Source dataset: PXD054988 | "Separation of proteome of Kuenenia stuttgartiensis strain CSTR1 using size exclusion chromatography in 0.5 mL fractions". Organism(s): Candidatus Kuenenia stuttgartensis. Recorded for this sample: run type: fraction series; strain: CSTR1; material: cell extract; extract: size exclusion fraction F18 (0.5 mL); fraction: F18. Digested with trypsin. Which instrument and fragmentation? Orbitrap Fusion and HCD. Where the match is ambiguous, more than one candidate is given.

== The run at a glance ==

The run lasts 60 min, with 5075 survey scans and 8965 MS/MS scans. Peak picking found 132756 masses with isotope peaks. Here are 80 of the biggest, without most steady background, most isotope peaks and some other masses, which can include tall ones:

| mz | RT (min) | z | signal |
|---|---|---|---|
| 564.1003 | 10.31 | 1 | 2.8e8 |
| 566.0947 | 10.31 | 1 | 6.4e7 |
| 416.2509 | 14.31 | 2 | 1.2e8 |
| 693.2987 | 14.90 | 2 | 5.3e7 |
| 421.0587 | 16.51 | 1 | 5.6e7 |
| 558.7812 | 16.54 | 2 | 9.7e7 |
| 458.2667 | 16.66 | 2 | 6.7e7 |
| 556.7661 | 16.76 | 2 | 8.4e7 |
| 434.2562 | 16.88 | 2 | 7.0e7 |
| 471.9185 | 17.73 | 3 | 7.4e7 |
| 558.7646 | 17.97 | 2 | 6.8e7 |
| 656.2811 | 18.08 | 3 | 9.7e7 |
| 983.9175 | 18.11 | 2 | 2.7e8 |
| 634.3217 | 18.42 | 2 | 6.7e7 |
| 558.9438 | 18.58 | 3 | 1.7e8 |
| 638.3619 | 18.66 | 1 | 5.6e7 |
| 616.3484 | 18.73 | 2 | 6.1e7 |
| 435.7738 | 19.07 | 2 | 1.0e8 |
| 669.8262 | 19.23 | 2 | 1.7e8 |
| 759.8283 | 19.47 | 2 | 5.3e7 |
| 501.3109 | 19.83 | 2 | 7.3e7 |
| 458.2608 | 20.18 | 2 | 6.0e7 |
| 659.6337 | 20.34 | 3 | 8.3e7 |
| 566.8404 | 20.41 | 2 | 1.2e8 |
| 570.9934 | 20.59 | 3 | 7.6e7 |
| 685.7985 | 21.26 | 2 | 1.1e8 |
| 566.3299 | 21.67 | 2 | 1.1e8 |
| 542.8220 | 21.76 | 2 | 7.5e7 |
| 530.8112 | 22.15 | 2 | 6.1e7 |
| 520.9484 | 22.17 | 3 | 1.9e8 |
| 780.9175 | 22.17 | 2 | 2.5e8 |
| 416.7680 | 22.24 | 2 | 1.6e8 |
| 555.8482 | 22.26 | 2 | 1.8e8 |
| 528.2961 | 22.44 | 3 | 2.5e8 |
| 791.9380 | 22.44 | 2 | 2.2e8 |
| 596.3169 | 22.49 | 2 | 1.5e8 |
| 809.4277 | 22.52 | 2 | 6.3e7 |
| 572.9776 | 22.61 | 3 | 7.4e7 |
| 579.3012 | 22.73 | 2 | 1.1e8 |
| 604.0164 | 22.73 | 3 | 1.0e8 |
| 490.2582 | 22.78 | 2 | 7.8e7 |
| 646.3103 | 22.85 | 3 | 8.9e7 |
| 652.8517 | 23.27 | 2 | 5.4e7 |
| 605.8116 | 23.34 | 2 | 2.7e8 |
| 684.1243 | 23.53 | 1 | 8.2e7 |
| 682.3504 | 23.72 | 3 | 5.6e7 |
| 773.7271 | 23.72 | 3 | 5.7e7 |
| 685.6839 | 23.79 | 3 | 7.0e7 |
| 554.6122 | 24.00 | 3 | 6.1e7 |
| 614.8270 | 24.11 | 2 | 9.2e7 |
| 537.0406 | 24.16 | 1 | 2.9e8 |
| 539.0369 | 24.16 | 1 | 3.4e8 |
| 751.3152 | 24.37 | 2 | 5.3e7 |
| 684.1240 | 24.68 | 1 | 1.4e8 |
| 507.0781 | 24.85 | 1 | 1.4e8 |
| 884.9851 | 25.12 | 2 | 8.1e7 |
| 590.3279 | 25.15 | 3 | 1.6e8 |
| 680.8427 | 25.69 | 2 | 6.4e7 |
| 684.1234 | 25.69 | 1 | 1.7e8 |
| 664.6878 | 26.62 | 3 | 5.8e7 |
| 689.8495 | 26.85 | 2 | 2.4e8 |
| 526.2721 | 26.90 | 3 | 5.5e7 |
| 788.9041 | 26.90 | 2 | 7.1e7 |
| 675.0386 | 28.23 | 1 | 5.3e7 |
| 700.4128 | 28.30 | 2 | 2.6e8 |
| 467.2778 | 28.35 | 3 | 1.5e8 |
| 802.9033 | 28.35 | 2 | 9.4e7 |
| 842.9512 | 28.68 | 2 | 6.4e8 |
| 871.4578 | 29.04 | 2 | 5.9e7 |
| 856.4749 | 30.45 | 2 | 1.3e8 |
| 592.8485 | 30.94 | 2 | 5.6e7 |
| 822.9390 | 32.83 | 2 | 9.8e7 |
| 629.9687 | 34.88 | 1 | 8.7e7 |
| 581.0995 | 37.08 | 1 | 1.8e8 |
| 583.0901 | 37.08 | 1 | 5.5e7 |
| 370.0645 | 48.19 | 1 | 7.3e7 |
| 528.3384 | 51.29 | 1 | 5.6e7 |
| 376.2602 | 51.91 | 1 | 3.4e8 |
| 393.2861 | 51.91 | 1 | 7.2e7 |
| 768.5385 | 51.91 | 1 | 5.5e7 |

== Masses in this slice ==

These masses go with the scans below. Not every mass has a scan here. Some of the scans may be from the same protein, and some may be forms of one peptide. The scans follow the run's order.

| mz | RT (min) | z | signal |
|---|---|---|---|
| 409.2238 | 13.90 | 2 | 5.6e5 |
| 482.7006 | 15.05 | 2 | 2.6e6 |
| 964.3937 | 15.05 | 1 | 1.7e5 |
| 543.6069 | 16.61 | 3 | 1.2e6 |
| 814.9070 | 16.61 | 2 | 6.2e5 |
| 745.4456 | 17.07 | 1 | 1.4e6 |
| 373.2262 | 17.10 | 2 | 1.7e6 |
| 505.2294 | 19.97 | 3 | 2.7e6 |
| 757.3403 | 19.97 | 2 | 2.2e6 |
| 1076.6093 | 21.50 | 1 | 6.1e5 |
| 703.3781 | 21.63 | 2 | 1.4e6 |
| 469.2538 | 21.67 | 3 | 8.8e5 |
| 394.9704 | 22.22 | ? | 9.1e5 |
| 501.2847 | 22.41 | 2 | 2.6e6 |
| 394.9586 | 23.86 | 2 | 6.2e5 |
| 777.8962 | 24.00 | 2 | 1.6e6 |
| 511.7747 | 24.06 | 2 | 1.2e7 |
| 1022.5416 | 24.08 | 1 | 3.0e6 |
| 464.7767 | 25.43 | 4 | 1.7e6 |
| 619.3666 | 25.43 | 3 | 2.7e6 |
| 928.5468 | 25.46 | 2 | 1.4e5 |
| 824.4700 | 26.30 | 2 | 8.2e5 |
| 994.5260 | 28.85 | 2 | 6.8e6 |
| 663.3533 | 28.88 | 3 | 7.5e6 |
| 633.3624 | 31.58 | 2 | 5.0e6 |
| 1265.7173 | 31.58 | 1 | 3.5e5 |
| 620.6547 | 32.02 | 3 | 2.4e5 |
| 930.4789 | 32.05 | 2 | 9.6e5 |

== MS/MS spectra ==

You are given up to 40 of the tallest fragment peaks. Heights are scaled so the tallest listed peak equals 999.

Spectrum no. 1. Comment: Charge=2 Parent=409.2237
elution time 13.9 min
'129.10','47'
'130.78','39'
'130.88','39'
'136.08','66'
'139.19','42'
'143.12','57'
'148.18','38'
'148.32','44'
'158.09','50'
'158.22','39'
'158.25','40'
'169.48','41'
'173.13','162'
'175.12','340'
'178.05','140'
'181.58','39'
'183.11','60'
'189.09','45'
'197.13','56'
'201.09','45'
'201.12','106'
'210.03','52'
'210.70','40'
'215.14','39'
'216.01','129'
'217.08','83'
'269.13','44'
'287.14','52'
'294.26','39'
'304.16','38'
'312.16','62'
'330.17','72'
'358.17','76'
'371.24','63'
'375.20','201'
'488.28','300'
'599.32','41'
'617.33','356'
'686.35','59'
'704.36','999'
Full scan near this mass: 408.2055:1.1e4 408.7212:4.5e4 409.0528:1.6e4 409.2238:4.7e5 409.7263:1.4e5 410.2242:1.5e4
Ion assignments: y1 = 175.12, y2 = 304.16, y3 = 375.20, y4 = 488.28, y5 = 617.33, y6 = 704.36, b2 = 201.12, b3 = 330.17, y1-NH3 = 158.09, y2-NH3 = 287.14, y3-NH3 = 358.17, y5-H2O = 599.32, y6-H2O = 686.35, b2-H2O = 183.11, b3-H2O = 312.16, a2 = 173.13, int SE-CO = 189.09, int AE = 201.09, int SE = 217.08
Putative IDs:
* ISEIAER	99%
Source protein: 3-deoxy-manno-octulosonate cytidylyltransferase (kdsB, Q1PZX7, Kuenenia stuttgartiensis)

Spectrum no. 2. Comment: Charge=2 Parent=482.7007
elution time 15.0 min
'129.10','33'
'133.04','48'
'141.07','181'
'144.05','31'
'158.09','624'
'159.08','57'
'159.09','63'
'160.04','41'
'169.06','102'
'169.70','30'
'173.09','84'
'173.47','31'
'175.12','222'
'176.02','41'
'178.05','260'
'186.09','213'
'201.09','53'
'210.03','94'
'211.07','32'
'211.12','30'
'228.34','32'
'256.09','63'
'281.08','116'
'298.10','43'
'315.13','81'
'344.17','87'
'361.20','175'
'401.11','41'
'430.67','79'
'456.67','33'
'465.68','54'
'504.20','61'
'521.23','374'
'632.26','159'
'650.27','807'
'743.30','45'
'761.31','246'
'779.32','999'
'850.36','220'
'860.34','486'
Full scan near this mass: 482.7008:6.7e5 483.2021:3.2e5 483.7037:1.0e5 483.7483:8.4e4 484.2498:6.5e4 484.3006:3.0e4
Ion assignments: y1 = 175.12, y2 = 361.20, y3 = 521.23, y4 = 650.27, y5 = 779.32, y6 = 850.36, b2 = 186.09, b3 = 315.13, y2-NH3 = 344.17, y3-NH3 = 504.20, y4-H2O = 632.26, y5-H2O = 761.31, b2-NH3 = 169.06, b3-NH3 = 298.10, a2 = 158.09, int AE-CO = 173.09, int AE = 201.09, imm(C(cam)) = 133.04, imm(W) = 159.09
Putative IDs:
* NAEEC[Carbamidomethyl]WR	99%
Source protein: Putative phosphoglucomutase (pgm, A0A6G7GY81, Kuenenia stuttgartiensis)

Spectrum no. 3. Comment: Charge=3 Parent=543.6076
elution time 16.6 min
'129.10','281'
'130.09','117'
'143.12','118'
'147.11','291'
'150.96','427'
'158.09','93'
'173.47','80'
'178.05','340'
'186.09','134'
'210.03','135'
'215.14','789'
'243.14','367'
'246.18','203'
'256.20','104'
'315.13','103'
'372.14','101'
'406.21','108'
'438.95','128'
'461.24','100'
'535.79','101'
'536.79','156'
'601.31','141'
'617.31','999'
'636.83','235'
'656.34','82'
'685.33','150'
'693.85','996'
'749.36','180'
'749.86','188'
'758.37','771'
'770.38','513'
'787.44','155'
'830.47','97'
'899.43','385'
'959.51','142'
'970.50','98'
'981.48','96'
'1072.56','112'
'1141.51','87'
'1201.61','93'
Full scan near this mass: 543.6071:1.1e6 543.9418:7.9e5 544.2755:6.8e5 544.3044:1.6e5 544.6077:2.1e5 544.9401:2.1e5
Ion assignments: y1 = 147.11, y2 = 246.18, y3 = 406.21, y5 = 617.31, y9 = 1072.56, y9(2+) = 536.79, y10 = 1201.61, y10(2+) = 601.31, y11(2+) = 636.83, y12(2+) = 693.85, y13(2+) = 758.37, b2 = 243.14, y1-H2O = 129.10, y1-NH3 = 130.09, y12-NH3(2+) = 685.33, y13-H2O(2+) = 749.36, y13-NH3(2+) = 749.86, a2 = 215.14, int NA-CO = 158.09, int NA = 186.09, int ENA = 315.13, int PNC[Carbamidomethyl] = 372.14
Putative IDs:
* IENAEALRDPNC[Carbamidomethyl]VK	99%
Source protein: 3-deoxy-manno-octulosonate cytidylyltransferase (kdsB, Q1PZX7, Kuenenia stuttgartiensis)

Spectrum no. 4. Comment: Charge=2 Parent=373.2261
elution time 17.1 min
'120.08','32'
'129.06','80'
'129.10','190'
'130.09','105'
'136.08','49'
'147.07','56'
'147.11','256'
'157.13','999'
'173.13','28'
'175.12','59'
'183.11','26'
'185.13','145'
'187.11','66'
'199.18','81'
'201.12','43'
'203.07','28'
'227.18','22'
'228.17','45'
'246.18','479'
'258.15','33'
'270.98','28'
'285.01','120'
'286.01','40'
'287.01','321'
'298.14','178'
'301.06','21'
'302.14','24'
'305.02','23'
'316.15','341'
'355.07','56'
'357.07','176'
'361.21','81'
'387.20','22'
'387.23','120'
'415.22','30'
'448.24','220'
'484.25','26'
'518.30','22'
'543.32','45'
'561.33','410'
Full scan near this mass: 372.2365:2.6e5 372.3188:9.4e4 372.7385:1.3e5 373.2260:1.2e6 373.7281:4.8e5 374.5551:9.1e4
Ion assignments: y1 = 147.11, y2 = 246.18, y3 = 361.21, y4 = 448.24, y5 = 561.33, b2 = 185.13, y1-H2O = 129.10, y1-NH3 = 130.09, y2-H2O = 228.17, y5-H2O = 543.32, a2 = 157.13, int LS-CO = 173.13, int LS-H2O = 183.11, int IL-CO = 199.18, int LS = 201.12, int SD = 203.07, int IL = 227.18, int LSD-H2O = 298.14, int SDV = 302.14, int LSD = 316.15, int LSDV = 415.22
Putative IDs:
* AILSDVK	99%
Source protein: Putative phosphoglucomutase (pgm, A0A6G7GY81, Kuenenia stuttgartiensis)

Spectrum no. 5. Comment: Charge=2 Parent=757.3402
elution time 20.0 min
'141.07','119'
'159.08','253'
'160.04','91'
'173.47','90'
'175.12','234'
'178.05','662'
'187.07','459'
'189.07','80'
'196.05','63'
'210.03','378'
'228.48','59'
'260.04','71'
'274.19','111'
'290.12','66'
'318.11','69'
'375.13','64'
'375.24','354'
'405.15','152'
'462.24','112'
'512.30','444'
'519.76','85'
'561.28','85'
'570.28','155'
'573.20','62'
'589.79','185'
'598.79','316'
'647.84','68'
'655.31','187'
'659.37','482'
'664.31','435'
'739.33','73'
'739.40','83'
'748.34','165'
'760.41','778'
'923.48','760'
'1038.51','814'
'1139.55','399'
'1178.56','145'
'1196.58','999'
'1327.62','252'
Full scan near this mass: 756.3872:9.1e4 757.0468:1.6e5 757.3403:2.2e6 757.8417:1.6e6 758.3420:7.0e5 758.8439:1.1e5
Ion assignments: y1 = 175.12, y2 = 274.19, y3 = 375.24, y4 = 512.30, y5 = 659.37, y6 = 760.41, y7 = 923.48, y7(2+) = 462.24, y8 = 1038.51, y8(2+) = 519.76, y9 = 1139.55, y9(2+) = 570.28, y10 = 1196.58, y10(2+) = 598.79, y11 = 1327.62, y11(2+) = 664.31, b2 = 187.07, b3 = 318.11, b4 = 375.13, y9-H2O(2+) = 561.28, y10-H2O = 1178.56, y10-H2O(2+) = 589.79, y11-H2O(2+) = 655.31, b6-H2O = 573.20, a2 = 159.08, a3 = 290.12, parent-H2O(2+) = 748.34, int MG = 189.07, int MGTD = 405.15
Putative IDs:
* GEMGTDYTFHTVR	99%
Source protein: Putative phosphoglucomutase (pgm, A0A6G7GY81, Kuenenia stuttgartiensis)

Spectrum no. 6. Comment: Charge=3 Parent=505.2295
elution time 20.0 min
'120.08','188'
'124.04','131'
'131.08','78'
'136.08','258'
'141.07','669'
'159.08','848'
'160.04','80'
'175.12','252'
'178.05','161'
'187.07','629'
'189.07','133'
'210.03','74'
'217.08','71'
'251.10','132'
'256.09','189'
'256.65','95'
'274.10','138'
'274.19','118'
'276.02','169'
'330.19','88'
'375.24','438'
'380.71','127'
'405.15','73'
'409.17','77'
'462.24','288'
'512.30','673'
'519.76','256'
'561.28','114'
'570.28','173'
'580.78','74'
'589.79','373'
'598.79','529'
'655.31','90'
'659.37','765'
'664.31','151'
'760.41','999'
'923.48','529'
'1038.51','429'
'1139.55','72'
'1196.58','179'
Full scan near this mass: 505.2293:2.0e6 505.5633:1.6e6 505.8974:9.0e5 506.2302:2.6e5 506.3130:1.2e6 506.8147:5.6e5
The same neutral mass as scan 5, at another charge and at about the same time. Recurring here: that scan's y7(2+), y8, y8(2+), y9, y9(2+), y10, y10(2+) and y11(2+).
Ion assignments: y1 = 175.12, y2 = 274.19, y3 = 375.24, y4 = 512.30, y4(2+) = 256.65, y5 = 659.37, y5(2+) = 330.19, y6 = 760.41, y6(2+) = 380.71, y7 = 923.48, y7(2+) = 462.24, y8 = 1038.51, y8(2+) = 519.76, y9 = 1139.55, y9(2+) = 570.28, y10 = 1196.58, y10(2+) = 598.79, y11(2+) = 664.31, b2 = 187.07, y9-H2O(2+) = 561.28, y10-H2O(2+) = 589.79, y11-H2O(2+) = 655.31, a2 = 159.08, int MG = 189.07, int TD = 217.08, int GTD-H2O = 256.09, int GTD = 274.10, int MGTD = 405.15, imm(F) = 120.08, imm(Y) = 136.08
Putative IDs:
* GEMGTDYTFHTVR	99%
Source protein: Putative phosphoglucomutase (pgm, A0A6G7GY81, Kuenenia stuttgartiensis)

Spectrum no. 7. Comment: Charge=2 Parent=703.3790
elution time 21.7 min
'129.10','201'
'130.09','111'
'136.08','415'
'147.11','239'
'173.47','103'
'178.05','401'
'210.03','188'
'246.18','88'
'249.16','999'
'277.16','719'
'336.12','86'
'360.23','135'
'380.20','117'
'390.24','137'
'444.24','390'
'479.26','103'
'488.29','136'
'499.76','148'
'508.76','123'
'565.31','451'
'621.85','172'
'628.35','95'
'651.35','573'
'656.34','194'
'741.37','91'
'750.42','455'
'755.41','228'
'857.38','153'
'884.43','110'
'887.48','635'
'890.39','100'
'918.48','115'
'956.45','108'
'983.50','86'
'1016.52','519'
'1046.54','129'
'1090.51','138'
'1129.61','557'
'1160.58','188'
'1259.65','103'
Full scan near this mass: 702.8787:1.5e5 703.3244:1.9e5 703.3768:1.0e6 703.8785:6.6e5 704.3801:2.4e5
Ion assignments: y1 = 147.11, y2 = 246.18, y3 = 360.23, y4 = 488.29, y5 = 651.35, y6 = 750.42, y7 = 887.48, y7(2+) = 444.24, y8 = 1016.52, y8(2+) = 508.76, y9 = 1129.61, y9(2+) = 565.31, y10(2+) = 621.85, b2 = 277.16, b3 = 390.24, b5 = 656.34, b6 = 755.41, b7 = 918.48, b8 = 1046.54, b9 = 1160.58, b10 = 1259.65, y1-H2O = 129.10, y1-NH3 = 130.09, y8-H2O(2+) = 499.76, a2 = 249.16, a5 = 628.35, int IEH = 380.20, int IEHV = 479.26, imm(Y) = 136.08
Putative IDs:
* YIIEHVYQNVK	99%
Source protein: 3-deoxy-manno-octulosonate cytidylyltransferase (kdsB, Q1PZX7, Kuenenia stuttgartiensis)

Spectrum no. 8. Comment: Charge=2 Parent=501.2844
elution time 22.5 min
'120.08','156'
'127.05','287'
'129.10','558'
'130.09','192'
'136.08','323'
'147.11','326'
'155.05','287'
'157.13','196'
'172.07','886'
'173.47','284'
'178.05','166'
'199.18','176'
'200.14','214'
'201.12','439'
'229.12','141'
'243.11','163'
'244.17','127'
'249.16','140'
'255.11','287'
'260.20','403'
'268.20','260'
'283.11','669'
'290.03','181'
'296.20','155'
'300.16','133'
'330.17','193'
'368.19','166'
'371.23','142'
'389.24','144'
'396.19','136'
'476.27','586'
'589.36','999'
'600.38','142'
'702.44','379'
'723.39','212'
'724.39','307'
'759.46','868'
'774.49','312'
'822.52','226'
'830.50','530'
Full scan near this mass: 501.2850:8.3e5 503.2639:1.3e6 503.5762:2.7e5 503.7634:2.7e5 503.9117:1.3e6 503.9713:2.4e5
Ion assignments: y1 = 147.11, y2 = 260.20, y3 = 389.24, y4 = 476.27, y5 = 589.36, y6 = 702.44, y7 = 759.46, y8 = 830.50, b2 = 172.07, b3 = 243.11, y1-H2O = 129.10, y1-NH3 = 130.09, y3-H2O = 371.23, b2-NH3 = 155.05, b4-NH3 = 283.11, b5-NH3 = 396.19, int LS = 201.12, int LSE = 330.17
Putative IDs:
* GNAGLLSEIK	99%
Source protein: Putative phosphoglucomutase (pgm, A0A6G7GY81, Kuenenia stuttgartiensis)

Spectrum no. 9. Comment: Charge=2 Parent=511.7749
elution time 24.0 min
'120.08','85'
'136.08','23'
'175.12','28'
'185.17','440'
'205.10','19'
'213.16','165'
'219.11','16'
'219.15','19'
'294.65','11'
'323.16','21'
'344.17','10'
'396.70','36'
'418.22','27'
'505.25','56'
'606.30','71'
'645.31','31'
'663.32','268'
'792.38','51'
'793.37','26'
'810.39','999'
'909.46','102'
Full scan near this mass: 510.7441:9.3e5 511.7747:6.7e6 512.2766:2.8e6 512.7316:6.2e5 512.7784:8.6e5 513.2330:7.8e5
Ion assignments: y1 = 175.12, y3 = 418.22, y4 = 505.25, y5 = 606.30, y6 = 663.32, y7 = 810.39, y8 = 909.46, b2 = 213.16, y2-NH3 = 344.17, y5-H2O(2+) = 294.65, y6-H2O = 645.31, y6-H2O(2+) = 323.16, y7-H2O = 792.38, y7-NH3 = 793.37, y7-H2O(2+) = 396.70, a2 = 185.17, int FG = 205.10, imm(F) = 120.08
Putative IDs:
* IVFGTSGWR	99%
Source protein: Putative phosphoglucomutase (pgm, A0A6G7GY81, Kuenenia stuttgartiensis)

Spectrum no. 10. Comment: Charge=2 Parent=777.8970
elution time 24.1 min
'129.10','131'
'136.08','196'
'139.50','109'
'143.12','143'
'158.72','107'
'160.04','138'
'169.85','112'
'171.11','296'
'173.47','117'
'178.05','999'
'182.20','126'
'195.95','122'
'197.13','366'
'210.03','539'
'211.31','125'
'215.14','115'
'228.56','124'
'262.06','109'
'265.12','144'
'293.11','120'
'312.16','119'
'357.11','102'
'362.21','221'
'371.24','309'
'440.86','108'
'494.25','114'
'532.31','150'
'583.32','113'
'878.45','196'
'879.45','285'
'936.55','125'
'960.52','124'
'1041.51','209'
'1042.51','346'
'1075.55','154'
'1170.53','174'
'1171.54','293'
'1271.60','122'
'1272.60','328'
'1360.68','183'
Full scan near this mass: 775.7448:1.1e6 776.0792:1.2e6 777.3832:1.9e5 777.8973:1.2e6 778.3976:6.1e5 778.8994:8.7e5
Ion assignments: y3 = 362.21, y5 = 532.31, y8 = 878.45, y9 = 1041.51, y11 = 1271.60, b2 = 171.11, y1-H2O = 129.10, a2 = 143.12, imm(Y) = 136.08
Putative IDs:
* VAITEYVSC[Carbamidomethyl]GINTK	99%
Source protein: 3-deoxy-manno-octulosonate cytidylyltransferase (kdsB, Q1PZX7, Kuenenia stuttgartiensis)

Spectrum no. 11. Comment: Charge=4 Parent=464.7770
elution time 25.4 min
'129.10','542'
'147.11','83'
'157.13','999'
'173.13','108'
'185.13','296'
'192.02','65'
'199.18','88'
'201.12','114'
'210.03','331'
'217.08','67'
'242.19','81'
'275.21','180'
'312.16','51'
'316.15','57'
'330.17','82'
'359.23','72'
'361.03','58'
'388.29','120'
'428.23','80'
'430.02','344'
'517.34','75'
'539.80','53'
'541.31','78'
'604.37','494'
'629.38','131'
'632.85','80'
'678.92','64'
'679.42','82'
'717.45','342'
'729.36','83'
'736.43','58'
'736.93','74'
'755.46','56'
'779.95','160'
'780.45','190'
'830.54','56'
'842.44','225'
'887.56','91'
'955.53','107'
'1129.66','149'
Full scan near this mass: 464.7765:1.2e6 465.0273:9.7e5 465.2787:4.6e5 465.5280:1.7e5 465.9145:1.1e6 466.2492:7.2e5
Ion assignments: y1 = 147.11, y2 = 275.21, y3 = 388.29, y4 = 517.34, y5 = 604.37, y6 = 717.45, y6(2+) = 359.23, y7 = 830.54, y8 = 887.56, y11 = 1129.66, y12(2+) = 629.38, y13(2+) = 678.92, y14(2+) = 736.43, y15(2+) = 779.95, b2 = 185.13, y1-H2O = 129.10, a2 = 157.13, int LS-CO = 173.13, int LS = 201.12, int SE = 217.08, int IK = 242.19, int LSE-H2O = 312.16, int LSD = 316.15, int LSE = 330.17, y13(2+) 13C = 679.42, y14(2+) 13C = 736.93, y15(2+) 13C = 780.45
Putative IDs:
* AILSDVKGNAGLLSEIKK	99%
Source protein: Putative phosphoglucomutase (pgm, A0A6G7GY81, Kuenenia stuttgartiensis)

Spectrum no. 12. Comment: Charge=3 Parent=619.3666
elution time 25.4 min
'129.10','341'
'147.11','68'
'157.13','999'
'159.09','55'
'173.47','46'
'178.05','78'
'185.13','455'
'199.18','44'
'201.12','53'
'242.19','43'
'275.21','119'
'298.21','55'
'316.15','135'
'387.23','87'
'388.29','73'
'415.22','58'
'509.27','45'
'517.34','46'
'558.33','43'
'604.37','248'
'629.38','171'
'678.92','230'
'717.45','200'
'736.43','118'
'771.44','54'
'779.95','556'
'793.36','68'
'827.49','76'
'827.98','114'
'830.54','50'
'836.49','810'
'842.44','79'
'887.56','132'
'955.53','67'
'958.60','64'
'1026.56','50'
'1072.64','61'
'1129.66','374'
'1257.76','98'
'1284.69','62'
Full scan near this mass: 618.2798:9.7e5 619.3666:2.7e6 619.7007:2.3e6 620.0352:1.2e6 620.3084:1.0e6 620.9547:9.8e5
The same neutral mass as scan 11, in a different charge state and at about the same time. Recurring here: that scan's y6, y7, y8, y11, y12(2+), y13(2+), y14(2+) and y15(2+).
Ion assignments: y1 = 147.11, y2 = 275.21, y3 = 388.29, y4 = 517.34, y5 = 604.37, y6 = 717.45, y7 = 830.54, y8 = 887.56, y9 = 958.60, y10 = 1072.64, y11 = 1129.66, y12 = 1257.76, y12(2+) = 629.38, y13(2+) = 678.92, y14(2+) = 736.43, y15(2+) = 779.95, y16(2+) = 836.49, b2 = 185.13, b3 = 298.21, b11 = 1026.56, y1-H2O = 129.10, y15-NH3(2+) = 771.44, y16-H2O(2+) = 827.49, y16-NH3(2+) = 827.98, a2 = 157.13, int LS = 201.12, int IK = 242.19, int LSD = 316.15, int LSDV = 415.22
Putative IDs:
* AILSDVKGNAGLLSEIKK	99%
Source protein: Putative phosphoglucomutase (pgm, A0A6G7GY81, Kuenenia stuttgartiensis)

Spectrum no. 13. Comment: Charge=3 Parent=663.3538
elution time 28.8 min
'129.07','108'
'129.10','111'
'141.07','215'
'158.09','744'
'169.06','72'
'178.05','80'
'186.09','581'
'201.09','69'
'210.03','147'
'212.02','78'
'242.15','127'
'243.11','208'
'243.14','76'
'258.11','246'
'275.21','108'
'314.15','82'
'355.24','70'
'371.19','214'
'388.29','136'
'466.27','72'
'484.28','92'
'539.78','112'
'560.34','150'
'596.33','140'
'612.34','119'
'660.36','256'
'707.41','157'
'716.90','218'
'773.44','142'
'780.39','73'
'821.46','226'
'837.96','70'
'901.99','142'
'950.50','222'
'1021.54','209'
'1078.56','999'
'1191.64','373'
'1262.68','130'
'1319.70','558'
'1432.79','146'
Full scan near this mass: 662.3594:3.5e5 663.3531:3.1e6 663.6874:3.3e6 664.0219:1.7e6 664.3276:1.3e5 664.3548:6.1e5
Ion assignments: y2 = 275.21, y3 = 388.29, y5 = 560.34, y6 = 707.41, y7 = 821.46, y8 = 950.50, y9 = 1021.54, y10 = 1078.56, y10(2+) = 539.78, y11 = 1191.64, y11(2+) = 596.33, y12 = 1262.68, y13 = 1319.70, y13(2+) = 660.36, y14 = 1432.79, y14(2+) = 716.90, y15(2+) = 773.44, y16(2+) = 837.96, y18(2+) = 901.99, b2 = 186.09, b3 = 243.11, b4 = 314.15, y1-H2O = 129.10, b2-NH3 = 169.06, b9-NH3 = 780.39, a2 = 158.09, int AG = 129.07, int AE = 201.09, int LGA = 242.15, int EL = 243.14, int GAE = 258.11, int LLGA = 355.24, int GAEL = 371.19
Putative IDs:
* NAGAELLGALGAENFGDIKK	99%
Source protein: Putative phosphoglucomutase (pgm, A0A6G7GY81, Kuenenia stuttgartiensis)

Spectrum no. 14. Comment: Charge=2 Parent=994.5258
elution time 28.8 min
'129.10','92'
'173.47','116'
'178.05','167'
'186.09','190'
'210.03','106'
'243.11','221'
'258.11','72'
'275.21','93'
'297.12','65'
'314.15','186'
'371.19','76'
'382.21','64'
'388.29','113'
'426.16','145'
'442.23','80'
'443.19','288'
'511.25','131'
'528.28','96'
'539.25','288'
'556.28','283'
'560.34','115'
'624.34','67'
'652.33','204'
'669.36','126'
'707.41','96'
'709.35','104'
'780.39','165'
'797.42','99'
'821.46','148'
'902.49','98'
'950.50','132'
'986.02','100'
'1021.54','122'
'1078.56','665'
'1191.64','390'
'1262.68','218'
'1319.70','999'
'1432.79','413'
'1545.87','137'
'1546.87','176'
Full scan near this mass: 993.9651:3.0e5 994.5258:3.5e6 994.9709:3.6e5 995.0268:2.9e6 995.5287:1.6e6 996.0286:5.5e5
Same neutral mass as scan 13, at another charge and at about the same time. The peaks in common include that scan's y7, y8, y9, y10, y11, y12, y13 and y14.
Ion assignments: y2 = 275.21, y3 = 388.29, y5 = 560.34, y6 = 707.41, y7 = 821.46, y8 = 950.50, y9 = 1021.54, y10 = 1078.56, y11 = 1191.64, y12 = 1262.68, y13 = 1319.70, y14 = 1432.79, y15 = 1545.87, b2 = 186.09, b3 = 243.11, b4 = 314.15, b5 = 443.19, b6 = 556.28, b7 = 669.36, b9 = 797.42, y1-H2O = 129.10, b4-NH3 = 297.12, b5-NH3 = 426.16, b6-NH3 = 539.25, b7-NH3 = 652.33, b8-NH3 = 709.35, b9-NH3 = 780.39, a6 = 528.28, parent-NH3(2+) = 986.02, int GAE = 258.11, int GAEL = 371.19, y15 13C = 1546.87
Putative IDs:
* NAGAELLGALGAENFGDIKK	99%
Source protein: Putative phosphoglucomutase (pgm, A0A6G7GY81, Kuenenia stuttgartiensis)

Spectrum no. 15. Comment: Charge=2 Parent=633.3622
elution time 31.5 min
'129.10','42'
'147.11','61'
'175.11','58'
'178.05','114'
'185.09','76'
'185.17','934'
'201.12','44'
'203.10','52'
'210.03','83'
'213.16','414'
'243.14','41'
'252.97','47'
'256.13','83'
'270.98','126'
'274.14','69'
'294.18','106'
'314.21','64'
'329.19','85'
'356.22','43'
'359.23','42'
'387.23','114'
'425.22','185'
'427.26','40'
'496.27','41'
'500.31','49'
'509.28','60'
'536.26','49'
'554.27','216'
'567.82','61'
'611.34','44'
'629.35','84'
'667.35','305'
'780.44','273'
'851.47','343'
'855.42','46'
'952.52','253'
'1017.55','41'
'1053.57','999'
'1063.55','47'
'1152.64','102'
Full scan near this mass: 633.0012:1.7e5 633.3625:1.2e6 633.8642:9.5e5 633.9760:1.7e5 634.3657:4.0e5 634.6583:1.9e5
Ion assignments: y1 = 147.11, y2 = 294.18, y3 = 425.22, y4 = 554.27, y5 = 667.35, y6 = 780.44, y7 = 851.47, y8 = 952.52, y9 = 1053.57, y10 = 1152.64, b2 = 213.16, b3 = 314.21, y1-H2O = 129.10, y4-H2O = 536.26, y10-H2O(2+) = 567.82, a2 = 185.17, int TT-CO = 175.11, int TT-H2O = 185.09, int VT = 201.12, int TT = 203.10, int IE = 243.14, int TTA-H2O = 256.13, int TTA = 274.14, int IIE = 356.22, int TTAI = 387.23, int AIIE = 427.26
Putative IDs:
* IVTTAIIEMFK	99%
Source protein: Putative phosphoglucomutase (pgm, A0A6G7GY81, Kuenenia stuttgartiensis)

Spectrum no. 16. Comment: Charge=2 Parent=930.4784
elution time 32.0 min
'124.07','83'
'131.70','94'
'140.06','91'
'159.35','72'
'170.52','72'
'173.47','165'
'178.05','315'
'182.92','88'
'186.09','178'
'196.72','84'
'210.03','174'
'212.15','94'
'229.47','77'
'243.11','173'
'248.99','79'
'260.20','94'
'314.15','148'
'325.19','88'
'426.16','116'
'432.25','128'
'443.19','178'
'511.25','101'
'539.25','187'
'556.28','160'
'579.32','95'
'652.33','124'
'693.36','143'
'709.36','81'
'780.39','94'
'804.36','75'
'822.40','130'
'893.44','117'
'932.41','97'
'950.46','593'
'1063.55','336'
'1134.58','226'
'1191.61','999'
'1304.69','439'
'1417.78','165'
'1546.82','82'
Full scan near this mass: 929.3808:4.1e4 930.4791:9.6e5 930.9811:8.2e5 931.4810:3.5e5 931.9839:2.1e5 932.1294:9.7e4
Against scan 14, this peptide measures about 128.09 Da lighter. The peaks in common include scan 14's b2, b3, b4, b5 and b6. Moved by the same mass: that scan's y3 to 260.20 (y2 here), y5 to 432.25 (y4 here), y6 to 579.32 (y5 here), y7 to 693.36 (y6 here), y8 to 822.40 (y7 here).
Ion assignments: y2 = 260.20, y4 = 432.25, y5 = 579.32, y6 = 693.36, y7 = 822.40, y8 = 893.44, y9 = 950.46, y10 = 1063.55, y11 = 1134.58, y12 = 1191.61, y13 = 1304.69, y14 = 1417.78, y15 = 1546.82, b2 = 186.09, b3 = 243.11, b4 = 314.15, b5 = 443.19, b6 = 556.28, b5-NH3 = 426.16, b6-NH3 = 539.25, b7-NH3 = 652.33, b8-NH3 = 709.36, b9-NH3 = 780.39
Putative IDs:
* NAGAELLGALGAENFGDIK	99%
Source protein: Putative phosphoglucomutase (pgm, A0A6G7GY81, Kuenenia stuttgartiensis)

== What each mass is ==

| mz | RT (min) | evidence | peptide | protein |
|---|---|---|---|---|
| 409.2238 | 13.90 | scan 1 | ISEIAER | kdsB |
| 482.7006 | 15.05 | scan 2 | NAEEC[Carbamidomethyl]WR | pgm |
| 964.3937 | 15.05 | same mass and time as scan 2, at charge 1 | NAEEC[Carbamidomethyl]WR | pgm |
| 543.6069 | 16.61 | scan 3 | IENAEALRDPNC[Carbamidomethyl]VK | kdsB |
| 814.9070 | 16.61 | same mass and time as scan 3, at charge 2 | IENAEALRDPNC[Carbamidomethyl]VK | kdsB |
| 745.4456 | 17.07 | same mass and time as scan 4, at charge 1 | AILSDVK | pgm |
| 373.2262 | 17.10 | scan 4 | AILSDVK | pgm |
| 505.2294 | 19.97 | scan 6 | GEMGTDYTFHTVR | pgm |
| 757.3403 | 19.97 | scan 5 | GEMGTDYTFHTVR | pgm |
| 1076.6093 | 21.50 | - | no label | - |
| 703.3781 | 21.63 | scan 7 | YIIEHVYQNVK | kdsB |
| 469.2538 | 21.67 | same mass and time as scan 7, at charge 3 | YIIEHVYQNVK | kdsB |
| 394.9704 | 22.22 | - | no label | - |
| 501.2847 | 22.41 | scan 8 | GNAGLLSEIK | pgm |
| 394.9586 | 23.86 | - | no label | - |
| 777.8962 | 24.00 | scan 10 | VAITEYVSC[Carbamidomethyl]GINTK | kdsB |
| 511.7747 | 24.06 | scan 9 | IVFGTSGWR | pgm |
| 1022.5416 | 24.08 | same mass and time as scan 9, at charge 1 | IVFGTSGWR | pgm |
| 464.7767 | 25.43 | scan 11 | AILSDVKGNAGLLSEIKK | pgm |
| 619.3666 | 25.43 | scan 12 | AILSDVKGNAGLLSEIKK | pgm |
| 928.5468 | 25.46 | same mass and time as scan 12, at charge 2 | AILSDVKGNAGLLSEIKK | pgm |
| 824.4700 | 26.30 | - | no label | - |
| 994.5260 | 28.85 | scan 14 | NAGAELLGALGAENFGDIKK | pgm |
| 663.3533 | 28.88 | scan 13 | NAGAELLGALGAENFGDIKK | pgm |
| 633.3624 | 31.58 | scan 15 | IVTTAIIEMFK | pgm |
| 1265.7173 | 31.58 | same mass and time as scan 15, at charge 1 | IVTTAIIEMFK | pgm |
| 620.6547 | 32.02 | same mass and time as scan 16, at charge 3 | NAGAELLGALGAENFGDIK | pgm |
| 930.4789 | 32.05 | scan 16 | NAGAELLGALGAENFGDIK | pgm |

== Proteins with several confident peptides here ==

- Scans 1, 3, 7 and 10: 4 peptides of 3-deoxy-manno-octulosonate cytidylyltransferase (kdsB, Q1PZX7, Kuenenia stuttgartiensis). These scans cover residues 35-45, 87-93, 136-149 and 226-239 of its 252 residues.
- Scans 2, 4, 5, 6, 8, 9, 11, 12, 13, 14, 15 and 16: 9 peptides of Putative phosphoglucomutase (pgm, A0A6G7GY81, Kuenenia stuttgartiensis). These scans cover residues 9-33 and 44-96 of its 543 residues.